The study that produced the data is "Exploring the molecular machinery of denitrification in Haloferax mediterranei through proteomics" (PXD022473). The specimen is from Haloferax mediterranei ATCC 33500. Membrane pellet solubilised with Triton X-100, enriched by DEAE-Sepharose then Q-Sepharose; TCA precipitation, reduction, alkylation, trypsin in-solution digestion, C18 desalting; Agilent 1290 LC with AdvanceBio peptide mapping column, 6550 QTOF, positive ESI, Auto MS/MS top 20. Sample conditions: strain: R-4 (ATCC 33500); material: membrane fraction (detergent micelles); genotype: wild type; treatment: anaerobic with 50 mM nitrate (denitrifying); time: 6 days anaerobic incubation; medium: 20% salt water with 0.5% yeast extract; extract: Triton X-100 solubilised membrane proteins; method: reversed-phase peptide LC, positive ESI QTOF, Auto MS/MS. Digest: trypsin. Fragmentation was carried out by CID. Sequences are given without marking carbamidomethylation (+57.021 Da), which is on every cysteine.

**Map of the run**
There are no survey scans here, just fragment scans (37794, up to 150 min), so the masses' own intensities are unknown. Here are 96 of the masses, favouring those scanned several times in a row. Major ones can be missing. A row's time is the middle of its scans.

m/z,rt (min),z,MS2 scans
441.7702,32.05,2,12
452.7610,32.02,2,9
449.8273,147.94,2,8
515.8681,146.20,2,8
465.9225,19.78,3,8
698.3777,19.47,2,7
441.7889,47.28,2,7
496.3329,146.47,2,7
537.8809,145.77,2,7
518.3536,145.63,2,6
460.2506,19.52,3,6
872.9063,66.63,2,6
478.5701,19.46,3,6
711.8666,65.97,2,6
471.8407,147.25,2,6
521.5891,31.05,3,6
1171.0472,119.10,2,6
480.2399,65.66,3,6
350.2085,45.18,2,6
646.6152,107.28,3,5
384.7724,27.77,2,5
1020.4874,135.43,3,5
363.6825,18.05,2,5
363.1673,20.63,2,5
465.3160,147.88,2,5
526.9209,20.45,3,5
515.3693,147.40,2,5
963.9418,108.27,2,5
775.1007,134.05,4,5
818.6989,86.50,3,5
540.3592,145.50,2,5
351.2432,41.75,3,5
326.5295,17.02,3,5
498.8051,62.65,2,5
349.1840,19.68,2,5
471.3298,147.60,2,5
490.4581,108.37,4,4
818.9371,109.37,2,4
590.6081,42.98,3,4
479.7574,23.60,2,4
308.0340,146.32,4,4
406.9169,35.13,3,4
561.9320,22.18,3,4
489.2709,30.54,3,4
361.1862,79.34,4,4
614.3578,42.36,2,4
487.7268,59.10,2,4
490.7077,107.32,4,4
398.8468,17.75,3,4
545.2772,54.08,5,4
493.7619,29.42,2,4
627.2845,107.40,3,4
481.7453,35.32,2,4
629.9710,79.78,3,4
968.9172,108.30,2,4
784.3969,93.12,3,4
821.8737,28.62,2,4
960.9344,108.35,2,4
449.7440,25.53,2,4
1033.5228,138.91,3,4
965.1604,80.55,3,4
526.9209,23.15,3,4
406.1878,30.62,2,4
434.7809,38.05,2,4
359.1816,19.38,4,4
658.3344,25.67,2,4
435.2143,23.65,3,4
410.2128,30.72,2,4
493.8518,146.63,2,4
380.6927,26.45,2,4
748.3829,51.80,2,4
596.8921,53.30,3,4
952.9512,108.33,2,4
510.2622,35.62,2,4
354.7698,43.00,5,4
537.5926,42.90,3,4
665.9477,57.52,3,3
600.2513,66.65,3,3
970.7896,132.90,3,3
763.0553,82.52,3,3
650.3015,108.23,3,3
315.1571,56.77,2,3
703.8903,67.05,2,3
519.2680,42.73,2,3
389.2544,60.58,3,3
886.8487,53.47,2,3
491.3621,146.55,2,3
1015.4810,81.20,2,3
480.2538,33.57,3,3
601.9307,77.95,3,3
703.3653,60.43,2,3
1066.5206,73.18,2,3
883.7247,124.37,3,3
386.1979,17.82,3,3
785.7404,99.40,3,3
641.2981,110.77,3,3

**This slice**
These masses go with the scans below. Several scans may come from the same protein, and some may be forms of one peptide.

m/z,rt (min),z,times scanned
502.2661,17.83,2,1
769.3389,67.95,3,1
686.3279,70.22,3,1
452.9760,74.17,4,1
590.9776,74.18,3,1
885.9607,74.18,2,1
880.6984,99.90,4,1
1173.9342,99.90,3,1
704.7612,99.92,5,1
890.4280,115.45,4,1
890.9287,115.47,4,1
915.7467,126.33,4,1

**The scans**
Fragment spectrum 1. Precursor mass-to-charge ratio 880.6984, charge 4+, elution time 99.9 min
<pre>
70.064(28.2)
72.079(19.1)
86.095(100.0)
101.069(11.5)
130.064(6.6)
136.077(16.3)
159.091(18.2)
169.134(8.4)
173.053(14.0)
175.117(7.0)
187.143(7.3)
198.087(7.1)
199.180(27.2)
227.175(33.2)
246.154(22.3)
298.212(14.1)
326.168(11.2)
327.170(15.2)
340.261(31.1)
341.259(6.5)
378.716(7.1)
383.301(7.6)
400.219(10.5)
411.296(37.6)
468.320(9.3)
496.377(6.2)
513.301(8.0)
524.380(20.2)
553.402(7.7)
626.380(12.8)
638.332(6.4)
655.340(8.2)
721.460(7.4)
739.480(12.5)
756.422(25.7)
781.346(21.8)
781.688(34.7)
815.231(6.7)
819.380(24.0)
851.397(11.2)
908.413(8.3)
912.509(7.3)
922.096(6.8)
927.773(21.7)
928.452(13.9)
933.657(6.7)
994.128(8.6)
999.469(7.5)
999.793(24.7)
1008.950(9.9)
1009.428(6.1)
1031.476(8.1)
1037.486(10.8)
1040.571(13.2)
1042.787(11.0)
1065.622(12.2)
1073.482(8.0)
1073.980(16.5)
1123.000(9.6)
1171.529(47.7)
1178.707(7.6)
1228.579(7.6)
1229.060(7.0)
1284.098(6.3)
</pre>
Annotated peaks: y_1 +R 175.117; y_2 +A 246.154; y_15(2+) 908.413; y_17(2+) +NS 1008.950; y_18(2+) +E 1073.482; y_19(2+) +V 1123.000; y_20(2+) +P 1171.529; y_20(3+) 781.346; y_24(3+) 927.773; y_27(3+) +GGT 999.469; b_2 +LL 227.175; b_3 +L 340.261; b_4 +A 411.296; b_5 +I 524.380; b_8 +GGT 739.480; b_11 +PTQ 1065.622; b_12 +L 1178.707; b_8-H2O 721.460; a_2 199.180; a_4 383.301; int LLA 298.212; int PVE 326.168; immonium P 70.064; immonium V 72.079; immonium L/I 86.095; immonium Q 101.069; immonium W 159.091; y_18(2+) 13C 1073.980
First choice: LLLAIGGTPTQLPVENSDADGIHHFWTFQDAR, 0.90
From: Ferredoxin:NAD+ oxidoreductase (hcaD, I3R731)

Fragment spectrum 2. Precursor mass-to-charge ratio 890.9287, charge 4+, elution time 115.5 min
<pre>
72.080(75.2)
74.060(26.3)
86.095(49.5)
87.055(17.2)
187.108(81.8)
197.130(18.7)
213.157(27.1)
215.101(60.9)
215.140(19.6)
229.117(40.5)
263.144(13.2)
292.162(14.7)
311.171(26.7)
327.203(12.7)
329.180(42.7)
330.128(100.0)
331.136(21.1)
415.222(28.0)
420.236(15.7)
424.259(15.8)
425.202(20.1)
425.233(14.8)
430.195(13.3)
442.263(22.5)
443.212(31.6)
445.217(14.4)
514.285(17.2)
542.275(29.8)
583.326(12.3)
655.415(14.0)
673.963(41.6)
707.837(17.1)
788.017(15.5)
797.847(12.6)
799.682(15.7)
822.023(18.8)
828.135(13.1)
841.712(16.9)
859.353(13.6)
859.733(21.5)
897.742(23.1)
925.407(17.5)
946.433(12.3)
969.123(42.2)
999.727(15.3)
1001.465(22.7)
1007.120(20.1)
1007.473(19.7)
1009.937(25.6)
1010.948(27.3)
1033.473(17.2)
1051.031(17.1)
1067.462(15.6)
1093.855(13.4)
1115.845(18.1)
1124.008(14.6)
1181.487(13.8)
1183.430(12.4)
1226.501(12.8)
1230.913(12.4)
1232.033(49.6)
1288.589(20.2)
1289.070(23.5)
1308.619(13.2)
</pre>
Annotated peaks: y_1(2+) +K 74.060; y_3 +YD 425.202; y_10 1226.501; y_18(2+) 1009.937; y_19(2+) +D 1067.462; y_20(2+) +I 1124.008; y_21(2+) +D 1181.487; y_21(3+) 788.017; y_22(2+) +T 1232.033; y_23(2+) +I 1288.589; b_2 +DV 215.101; b_3 +D 330.128; b_4 +L 443.212; b_5 +V 542.275; a_2 187.108; a_5 514.285; int TL-H2O 197.130; int TL 215.140; int DL 229.117; int LNT-H2O 311.171; int VLN 327.203; int LNT 329.180; int LNTL 442.263; immonium V 72.080; immonium L/I 86.095; immonium N 87.055
First choice: DVDLVLNTLITDIDPEGHTVTAHDGTEFDYDK as its M+2 isotope, 0.80; or DVDLVLN(deam)TLITDIDPEGHTVTAHDGTEFDYDK as its M+1 isotope, 0.10
Either deamidation, or the instrument picked a heavier isotope.
From: Ferredoxin:NAD+ oxidoreductase (hcaD, I3R731)

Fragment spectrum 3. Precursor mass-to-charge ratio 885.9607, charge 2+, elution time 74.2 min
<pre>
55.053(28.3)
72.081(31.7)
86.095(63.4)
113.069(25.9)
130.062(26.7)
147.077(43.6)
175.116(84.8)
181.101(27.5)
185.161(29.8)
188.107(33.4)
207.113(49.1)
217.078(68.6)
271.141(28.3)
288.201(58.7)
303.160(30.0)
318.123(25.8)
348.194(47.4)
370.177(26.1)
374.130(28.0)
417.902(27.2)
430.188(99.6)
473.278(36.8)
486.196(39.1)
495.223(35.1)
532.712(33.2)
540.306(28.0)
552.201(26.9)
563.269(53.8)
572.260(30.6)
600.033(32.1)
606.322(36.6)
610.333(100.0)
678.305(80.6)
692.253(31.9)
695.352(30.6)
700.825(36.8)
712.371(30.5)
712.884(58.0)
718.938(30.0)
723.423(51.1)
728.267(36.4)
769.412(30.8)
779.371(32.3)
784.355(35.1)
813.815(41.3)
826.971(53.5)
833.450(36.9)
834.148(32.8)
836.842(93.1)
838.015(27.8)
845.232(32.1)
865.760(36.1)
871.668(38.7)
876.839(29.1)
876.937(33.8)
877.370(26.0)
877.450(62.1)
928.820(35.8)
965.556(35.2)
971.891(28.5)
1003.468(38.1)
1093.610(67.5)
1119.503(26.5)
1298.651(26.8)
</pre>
Annotated peaks: y_1 +R 175.116; y_2 +L 288.201; y_4 +NA 473.278; y_5 +H 610.333; y_6 +I 723.423; y_8 +EI 965.556; y_10 +GA 1093.610; y_13(2+) +SQD 712.371; b_3 +YAL 348.194; b_6 +SQD 678.305; b_12 1298.651; a_2 207.113; p-NH3(2+) 877.450; immonium L/I 86.095
First choice: YALSQDGAEIIHNALR, 0.99
From: Ferredoxin:NAD+ oxidoreductase (hcaD, I3R731)

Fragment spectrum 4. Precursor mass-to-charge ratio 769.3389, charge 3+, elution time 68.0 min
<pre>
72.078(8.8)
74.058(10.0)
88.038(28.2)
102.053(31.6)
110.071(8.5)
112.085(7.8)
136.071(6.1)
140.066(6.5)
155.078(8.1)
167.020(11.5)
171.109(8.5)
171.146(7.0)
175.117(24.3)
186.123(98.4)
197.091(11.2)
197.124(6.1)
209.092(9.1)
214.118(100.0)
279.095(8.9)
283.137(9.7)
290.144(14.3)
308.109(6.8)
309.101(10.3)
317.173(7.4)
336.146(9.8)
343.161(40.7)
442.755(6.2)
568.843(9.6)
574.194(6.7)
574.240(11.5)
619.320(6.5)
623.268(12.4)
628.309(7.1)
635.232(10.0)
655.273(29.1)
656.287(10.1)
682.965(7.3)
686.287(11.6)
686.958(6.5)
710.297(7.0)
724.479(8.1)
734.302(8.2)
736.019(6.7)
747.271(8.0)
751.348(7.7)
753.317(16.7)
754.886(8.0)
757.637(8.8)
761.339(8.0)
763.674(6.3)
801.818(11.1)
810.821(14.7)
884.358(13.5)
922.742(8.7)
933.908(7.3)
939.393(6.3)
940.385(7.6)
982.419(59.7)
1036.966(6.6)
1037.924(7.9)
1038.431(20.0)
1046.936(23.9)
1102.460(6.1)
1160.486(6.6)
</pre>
Annotated peaks: y_1 +R 175.117; y_2 +D 290.144; y_5 +DDD 635.232; y_6 +V 734.302; y_9(2+) +HFE 574.240; y_13(2+) 753.317; y_14(2+) +D 810.821; y_15(2+) +F 884.358; y_16(2+) +V 933.908; y_17(2+) +P 982.419; y_18(2+) +E 1046.936; b_2 +NV 214.118; b_3 +E 343.161; y_14-H2O(2+) 801.818; y_18-H2O(2+) 1037.924; y_18-NH3(2+) 1038.431; b_2-NH3 197.091; a_2 186.123; immonium V 72.078; immonium D 88.038; immonium H 110.071
First choice: NVEPVFDSGVDHFEVDDDDR, 0.99
From: Ferredoxin:NAD+ oxidoreductase (hcaD, I3R731)

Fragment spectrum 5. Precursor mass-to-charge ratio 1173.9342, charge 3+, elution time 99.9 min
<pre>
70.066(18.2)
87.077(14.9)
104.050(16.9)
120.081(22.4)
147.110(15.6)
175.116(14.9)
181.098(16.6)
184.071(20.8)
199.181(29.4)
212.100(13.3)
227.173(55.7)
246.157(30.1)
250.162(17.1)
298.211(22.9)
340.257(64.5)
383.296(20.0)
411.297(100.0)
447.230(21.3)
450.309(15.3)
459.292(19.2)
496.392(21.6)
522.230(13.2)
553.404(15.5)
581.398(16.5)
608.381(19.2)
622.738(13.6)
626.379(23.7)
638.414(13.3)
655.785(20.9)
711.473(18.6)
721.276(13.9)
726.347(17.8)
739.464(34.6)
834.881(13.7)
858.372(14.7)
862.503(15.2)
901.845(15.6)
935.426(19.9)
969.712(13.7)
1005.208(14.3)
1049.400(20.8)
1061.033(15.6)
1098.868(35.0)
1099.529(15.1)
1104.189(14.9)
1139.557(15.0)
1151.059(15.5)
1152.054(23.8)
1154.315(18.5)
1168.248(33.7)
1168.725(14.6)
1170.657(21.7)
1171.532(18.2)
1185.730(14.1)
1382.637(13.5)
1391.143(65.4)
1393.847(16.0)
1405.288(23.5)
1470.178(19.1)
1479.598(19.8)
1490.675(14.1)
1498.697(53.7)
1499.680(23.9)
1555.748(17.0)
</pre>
Same neutral mass as scan 1, at another charge and at about the same time. Shared peaks include scan 1's b_2, b_3, b_4, b_8, y_1, y_2 and y_20(2+).
Annotated peaks: y_1 +R 175.116; y_2 +A 246.157; y_3(2+) +D 181.098; y_20(2+) 1171.532; y_24(2+) 1391.143; y_26(2+) +GT 1470.178; y_27(2+) +G 1498.697; b_2 +LL 227.173; b_3 +L 340.257; b_4 +A 411.297; b_6 +IG 581.398; b_7 +G 638.414; b_8 +T 739.464; y_24-NH3(2+) 1382.637; a_2 199.181; a_4 383.296; a_6 553.404; a_8 711.473; p-NH3(3+) 1168.248; int LLA 298.211; immonium P 70.066; immonium F 120.081
First choice: LLLAIGGTPTQLPVENSDADGIHHFWTFQDAR, 0.90
From: Ferredoxin:NAD+ oxidoreductase (hcaD, I3R731)

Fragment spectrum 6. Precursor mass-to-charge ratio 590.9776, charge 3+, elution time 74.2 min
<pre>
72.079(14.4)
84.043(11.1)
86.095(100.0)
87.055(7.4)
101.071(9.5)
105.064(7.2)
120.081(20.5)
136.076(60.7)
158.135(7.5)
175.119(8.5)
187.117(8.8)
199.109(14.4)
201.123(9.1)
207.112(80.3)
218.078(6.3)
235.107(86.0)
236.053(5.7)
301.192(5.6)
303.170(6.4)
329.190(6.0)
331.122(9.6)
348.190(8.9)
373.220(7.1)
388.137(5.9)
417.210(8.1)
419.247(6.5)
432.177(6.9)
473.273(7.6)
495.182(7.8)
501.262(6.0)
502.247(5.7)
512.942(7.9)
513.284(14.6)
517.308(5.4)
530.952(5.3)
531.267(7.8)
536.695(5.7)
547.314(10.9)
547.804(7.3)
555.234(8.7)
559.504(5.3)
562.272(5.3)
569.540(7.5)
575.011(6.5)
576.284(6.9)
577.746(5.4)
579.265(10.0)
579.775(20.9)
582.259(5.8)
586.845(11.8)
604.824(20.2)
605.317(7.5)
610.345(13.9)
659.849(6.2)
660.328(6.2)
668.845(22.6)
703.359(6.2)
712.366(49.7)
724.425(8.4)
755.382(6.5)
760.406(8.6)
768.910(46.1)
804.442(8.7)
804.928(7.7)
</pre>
The same neutral mass as scan 3, at another charge and at about the same time. The peaks in common include that scan's b_3, y_1, y_5 and y_13(2+).
Annotated peaks: y_1 +R 175.119; y_5 610.345; y_10(2+) 547.314; y_11(2+) +D 604.824; y_12(2+) +Q 668.845; y_13(2+) +S 712.366; y_14(2+) +L 768.910; y_14(3+) 512.942; y_15(2+) +A 804.442; b_2 +YA 235.107; b_3 +L 348.190; y_12-H2O(2+) 659.849; y_12-NH3(2+) 660.328; y_13-H2O(2+) 703.359; y_14-NH3(2+) 760.406; b_4-H2O 417.210; a_2 207.112; int LS 201.123; int SQD 331.122; immonium L/I 86.095; immonium N 87.055; immonium Q 101.071; immonium Y 136.076
First choice: YALSQDGAEIIHNALR, 0.99
From: Ferredoxin:NAD+ oxidoreductase (hcaD, I3R731)

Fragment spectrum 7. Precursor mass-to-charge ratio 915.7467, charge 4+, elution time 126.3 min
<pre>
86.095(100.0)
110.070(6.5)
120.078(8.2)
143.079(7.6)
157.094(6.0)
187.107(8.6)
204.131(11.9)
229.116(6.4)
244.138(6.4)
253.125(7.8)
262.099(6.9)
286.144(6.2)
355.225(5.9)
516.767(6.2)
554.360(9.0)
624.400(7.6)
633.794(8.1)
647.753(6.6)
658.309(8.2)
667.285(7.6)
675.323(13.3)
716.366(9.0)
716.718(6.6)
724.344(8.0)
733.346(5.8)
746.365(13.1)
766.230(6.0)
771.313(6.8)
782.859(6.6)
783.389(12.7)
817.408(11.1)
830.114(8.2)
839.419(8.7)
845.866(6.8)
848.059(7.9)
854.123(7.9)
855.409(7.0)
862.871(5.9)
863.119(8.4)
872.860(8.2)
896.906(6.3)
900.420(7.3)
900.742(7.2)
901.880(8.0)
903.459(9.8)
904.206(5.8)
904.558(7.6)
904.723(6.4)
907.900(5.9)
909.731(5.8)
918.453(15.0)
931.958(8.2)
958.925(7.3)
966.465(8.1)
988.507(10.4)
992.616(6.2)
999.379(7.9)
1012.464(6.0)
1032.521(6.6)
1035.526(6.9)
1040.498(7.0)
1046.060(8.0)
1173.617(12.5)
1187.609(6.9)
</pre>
Annotated peaks: y_2 +GK 204.131; y_6 675.323; y_7 +A 746.365; y_8 +A 817.408; y_9 +T 918.453; y_12 +AAI 1173.617; b_2 +DI 229.116; b_13(2+) 733.346; b_15(2+) +VI 839.419; b_17(2+) +GA 903.459; b_18(2+) +G 931.958; b_19(2+) +L 988.507; b_23(2+) 1187.609; y_2-NH3 187.107; y_6-NH3 658.309; y_9-H2O 900.420; b_9-H2O 1032.521; b_9-H2O(2+) 516.767; b_13-H2O(2+) 724.344; int AA 143.079; immonium L/I 86.095; immonium H 110.070
First choice: DIKDHIEQADNSVVIGAGLLGIDLAAITAAQDVEGK, 0.90
From: Ferredoxin:NAD+ oxidoreductase (hcaD, I3R731)

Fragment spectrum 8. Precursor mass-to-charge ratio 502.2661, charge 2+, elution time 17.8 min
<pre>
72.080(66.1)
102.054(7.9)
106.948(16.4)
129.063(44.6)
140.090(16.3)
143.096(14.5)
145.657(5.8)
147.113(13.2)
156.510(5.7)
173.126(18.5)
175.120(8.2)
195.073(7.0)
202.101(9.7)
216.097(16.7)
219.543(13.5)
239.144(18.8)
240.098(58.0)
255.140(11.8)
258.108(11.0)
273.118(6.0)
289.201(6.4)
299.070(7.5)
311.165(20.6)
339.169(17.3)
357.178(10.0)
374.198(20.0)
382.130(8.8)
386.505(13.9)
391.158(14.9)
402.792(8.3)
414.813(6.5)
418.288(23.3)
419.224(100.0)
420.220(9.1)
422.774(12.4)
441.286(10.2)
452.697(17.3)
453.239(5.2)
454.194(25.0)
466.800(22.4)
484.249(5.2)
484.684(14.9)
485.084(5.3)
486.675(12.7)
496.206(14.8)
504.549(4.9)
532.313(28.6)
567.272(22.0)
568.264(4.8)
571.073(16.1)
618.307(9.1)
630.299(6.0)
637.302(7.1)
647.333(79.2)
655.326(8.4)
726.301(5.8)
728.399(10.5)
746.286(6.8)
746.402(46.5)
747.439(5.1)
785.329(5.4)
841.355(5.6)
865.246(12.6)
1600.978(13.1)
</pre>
Annotated peaks: y_1 +K 147.113; y_4 +SGQ 419.224; y_5 +I 532.313; y_6 +D 647.333; y_7 +V 746.402; b_2 +EQ 258.108; b_3 +V 357.178; y_7-H2O 728.399; b_2-H2O 240.098; b_3-H2O 339.169; b_4-H2O 454.194; b_5-H2O 567.272; b_5-NH3 568.264; a_1 102.054; int SGQ 273.118; immonium V 72.080
First choice: EQVDISGQK, 0.90
From: Ferredoxin:NAD+ oxidoreductase (hcaD, I3R731)

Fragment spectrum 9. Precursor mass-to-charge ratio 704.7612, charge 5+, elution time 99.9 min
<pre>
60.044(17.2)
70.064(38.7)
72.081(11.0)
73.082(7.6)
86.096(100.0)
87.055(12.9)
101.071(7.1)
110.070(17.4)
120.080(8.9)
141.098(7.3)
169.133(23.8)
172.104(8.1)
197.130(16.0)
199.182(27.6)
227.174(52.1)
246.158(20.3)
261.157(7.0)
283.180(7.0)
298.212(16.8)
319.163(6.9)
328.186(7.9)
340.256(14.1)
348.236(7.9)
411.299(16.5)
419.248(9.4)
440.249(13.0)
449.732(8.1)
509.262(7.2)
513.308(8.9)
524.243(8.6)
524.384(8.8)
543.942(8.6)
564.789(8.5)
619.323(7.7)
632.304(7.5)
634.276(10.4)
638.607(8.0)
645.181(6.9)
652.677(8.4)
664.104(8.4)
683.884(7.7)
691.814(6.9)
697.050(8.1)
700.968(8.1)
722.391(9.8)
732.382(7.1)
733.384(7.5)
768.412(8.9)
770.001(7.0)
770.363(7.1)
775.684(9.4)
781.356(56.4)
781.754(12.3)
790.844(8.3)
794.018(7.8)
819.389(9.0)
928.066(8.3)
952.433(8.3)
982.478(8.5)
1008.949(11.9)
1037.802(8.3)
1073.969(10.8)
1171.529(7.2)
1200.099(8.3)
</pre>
The same neutral mass as scan 1, in a different charge state and at about the same time. Shared peaks include that scan's b_2, b_3, b_4, b_5, y_2, y_17(2+), y_20(2+) and y_20(3+).
Annotated peaks: y_2 +AR 246.158; y_17(2+) 1008.949; y_20(2+) +PVE 1171.529; y_20(3+) 781.356; b_2 +LL 227.174; b_3 +L 340.256; b_4 +A 411.299; b_5 +I 524.384; a_2 199.182; int PV-CO 169.133; int PV 197.130; int LLA 298.212; int PTQL 440.249; immonium S 60.044; immonium P 70.064; immonium V 72.081; immonium L/I 86.096; immonium N 87.055; immonium Q 101.071; immonium H 110.070; immonium F 120.080
First choice: LLLAIGGTPTQLPVENSDADGIHHFWTFQDAR, 0.60
From: Ferredoxin:NAD+ oxidoreductase (hcaD, I3R731), if the peptide is right

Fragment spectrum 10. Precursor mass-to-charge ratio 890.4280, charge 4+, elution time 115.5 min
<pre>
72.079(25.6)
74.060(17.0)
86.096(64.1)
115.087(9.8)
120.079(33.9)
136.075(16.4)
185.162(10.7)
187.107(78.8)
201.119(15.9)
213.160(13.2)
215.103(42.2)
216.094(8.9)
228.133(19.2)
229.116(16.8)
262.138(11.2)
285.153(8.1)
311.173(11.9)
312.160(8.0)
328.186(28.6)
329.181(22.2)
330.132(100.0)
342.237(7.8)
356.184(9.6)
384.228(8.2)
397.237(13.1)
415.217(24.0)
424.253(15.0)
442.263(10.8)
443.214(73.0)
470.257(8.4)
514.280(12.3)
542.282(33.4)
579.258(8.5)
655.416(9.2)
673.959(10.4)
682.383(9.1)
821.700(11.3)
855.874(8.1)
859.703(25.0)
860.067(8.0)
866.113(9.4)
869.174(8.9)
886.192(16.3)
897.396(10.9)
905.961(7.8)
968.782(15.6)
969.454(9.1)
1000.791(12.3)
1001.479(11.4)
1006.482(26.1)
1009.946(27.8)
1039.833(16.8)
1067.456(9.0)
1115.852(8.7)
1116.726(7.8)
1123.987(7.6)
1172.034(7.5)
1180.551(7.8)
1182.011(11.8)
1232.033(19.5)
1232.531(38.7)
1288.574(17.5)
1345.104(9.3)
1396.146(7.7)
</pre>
Annotated peaks: y_1(2+) +K 74.060; y_2 +D 262.138; y_15(3+) 579.258; y_18(2+) +PEG 1009.946; y_19(2+) +D 1067.456; y_20(2+) +I 1123.987; y_22(2+) +TD 1232.033; y_22(3+) 821.700; y_23(2+) +I 1288.574; y_24(2+) +L 1345.104; y_26(3+) +NT 968.782; y_27(3+) +L 1006.482; b_2 +DV 215.103; b_3 +D 330.132; b_4 +L 443.214; b_5 +V 542.282; a_2 187.107; a_4 415.217; int LV 213.160; int LN 228.133; int LNT-H2O 311.173; int VDL 328.186; int LNT 329.181; int LNTL 442.263; immonium V 72.079; immonium L/I 86.096; immonium F 120.079; immonium Y 136.075; y_22(2+) 13C 1232.531
First choice: DVDLVLNTLITDIDPEGHTVTAHDGTEFDYDK, 0.90
From: Ferredoxin:NAD+ oxidoreductase (hcaD, I3R731)

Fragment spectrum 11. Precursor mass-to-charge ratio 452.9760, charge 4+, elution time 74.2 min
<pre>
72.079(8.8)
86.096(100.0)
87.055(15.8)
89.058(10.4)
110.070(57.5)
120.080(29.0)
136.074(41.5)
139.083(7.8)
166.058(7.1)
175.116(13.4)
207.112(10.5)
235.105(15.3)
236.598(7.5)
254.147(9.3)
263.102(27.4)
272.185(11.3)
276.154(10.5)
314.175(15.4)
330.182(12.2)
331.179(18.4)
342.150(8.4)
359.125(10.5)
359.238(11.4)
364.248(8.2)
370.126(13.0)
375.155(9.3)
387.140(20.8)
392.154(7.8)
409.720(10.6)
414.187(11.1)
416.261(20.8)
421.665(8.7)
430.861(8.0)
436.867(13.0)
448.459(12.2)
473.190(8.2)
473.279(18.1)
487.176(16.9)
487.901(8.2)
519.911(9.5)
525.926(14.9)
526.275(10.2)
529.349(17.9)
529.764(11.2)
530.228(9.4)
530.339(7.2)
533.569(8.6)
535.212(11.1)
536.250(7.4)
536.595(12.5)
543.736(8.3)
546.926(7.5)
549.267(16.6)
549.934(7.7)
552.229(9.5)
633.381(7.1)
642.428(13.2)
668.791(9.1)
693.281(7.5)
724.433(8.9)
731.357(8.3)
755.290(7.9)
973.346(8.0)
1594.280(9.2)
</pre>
Annotated peaks: y_1 +R 175.116; y_3 +AL 359.238; y_4 +N 473.279; y_13(3+) 487.901; y_15(3+) +AL 549.267; b_2 +YA 235.105; b_9 973.346; b_12(2+) +IIH 668.791; b_3-H2O 330.182; a_2 207.112; p-H2O(4+) 448.459; immonium L/I 86.096; immonium N 87.055; immonium H 110.070; immonium Y 136.074
First choice: YALSQDGAEIIHNALR with a potassium ion in place of a proton (+37.956 Da) (unlocalised), 0.40
From: Ferredoxin:NAD+ oxidoreductase (hcaD, I3R731), if the peptide is right

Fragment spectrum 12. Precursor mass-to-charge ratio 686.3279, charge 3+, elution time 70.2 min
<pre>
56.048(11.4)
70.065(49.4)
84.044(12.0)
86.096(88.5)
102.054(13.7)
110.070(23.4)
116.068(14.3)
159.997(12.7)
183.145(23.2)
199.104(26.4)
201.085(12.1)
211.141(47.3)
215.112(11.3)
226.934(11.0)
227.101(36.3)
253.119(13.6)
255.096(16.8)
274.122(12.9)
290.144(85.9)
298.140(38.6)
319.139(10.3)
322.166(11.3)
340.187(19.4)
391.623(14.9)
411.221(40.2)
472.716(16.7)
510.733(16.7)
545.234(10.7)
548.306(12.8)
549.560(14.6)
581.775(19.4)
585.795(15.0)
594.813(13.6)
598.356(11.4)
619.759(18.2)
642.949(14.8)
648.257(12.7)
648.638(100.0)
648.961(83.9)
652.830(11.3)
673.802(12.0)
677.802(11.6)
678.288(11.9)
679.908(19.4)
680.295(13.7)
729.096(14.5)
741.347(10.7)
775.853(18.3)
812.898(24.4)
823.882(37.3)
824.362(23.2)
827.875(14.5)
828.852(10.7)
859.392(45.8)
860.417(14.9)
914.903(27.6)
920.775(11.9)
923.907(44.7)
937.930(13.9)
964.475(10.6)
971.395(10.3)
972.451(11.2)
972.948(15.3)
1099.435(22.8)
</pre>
Annotated peaks: y_2 +DR 290.144; y_8 1099.435; y_13(2+) 823.882; y_14(2+) +A 859.392; y_15(2+) +E 923.907; y_16(2+) +P 972.451; b_2 +LP 211.141; b_3 +E 340.187; b_4 +A 411.221; y_15-H2O(2+) 914.903; int PEA 298.140; immonium P 70.065; immonium E-H2O 84.044; immonium L/I 86.096; immonium E 102.054; immonium H 110.070; y_16(2+) 13C 972.948
First choice: LPEAPISIHEESWYDDR, 0.90
From: Ferredoxin:NAD+ oxidoreductase (hcaD, I3R731)

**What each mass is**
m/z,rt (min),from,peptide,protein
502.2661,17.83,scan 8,EQVDISGQK,hcaD
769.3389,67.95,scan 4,NVEPVFDSGVDHFEVDDDDR,hcaD
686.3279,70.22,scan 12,LPEAPISIHEESWYDDR,hcaD
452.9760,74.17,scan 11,"YALSQDGAEIIHNALR plus a potassium ion in place of a proton (+37.956 Da), site not determined (only a guess)","hcaD, if the peptide is right"
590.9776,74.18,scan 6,YALSQDGAEIIHNALR,hcaD
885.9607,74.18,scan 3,YALSQDGAEIIHNALR,hcaD
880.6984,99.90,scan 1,LLLAIGGTPTQLPVENSDADGIHHFWTFQDAR,hcaD
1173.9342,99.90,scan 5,LLLAIGGTPTQLPVENSDADGIHHFWTFQDAR,hcaD
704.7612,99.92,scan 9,LLLAIGGTPTQLPVENSDADGIHHFWTFQDAR (uncertain),"hcaD, if the peptide is right"
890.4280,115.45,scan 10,DVDLVLNTLITDIDPEGHTVTAHDGTEFDYDK,hcaD
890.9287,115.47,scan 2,DVDLVLNTLITDIDPEGHTVTAHDGTEFDYDK as its M+2 isotope (uncertain),hcaD
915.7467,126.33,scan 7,DIKDHIEQADNSVVIGAGLLGIDLAAITAAQDVEGK,hcaD

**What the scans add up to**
- Scans 1, 2, 3, 4, 5, 6, 7, 8, 10 and 12: 7 peptides of Ferredoxin:NAD+ oxidoreductase (hcaD, I3R731). These scans cover residues 54-170, 181-196, 199-218 and 385-393 of its 413 residues. Scans 9 and 11 may belong here too.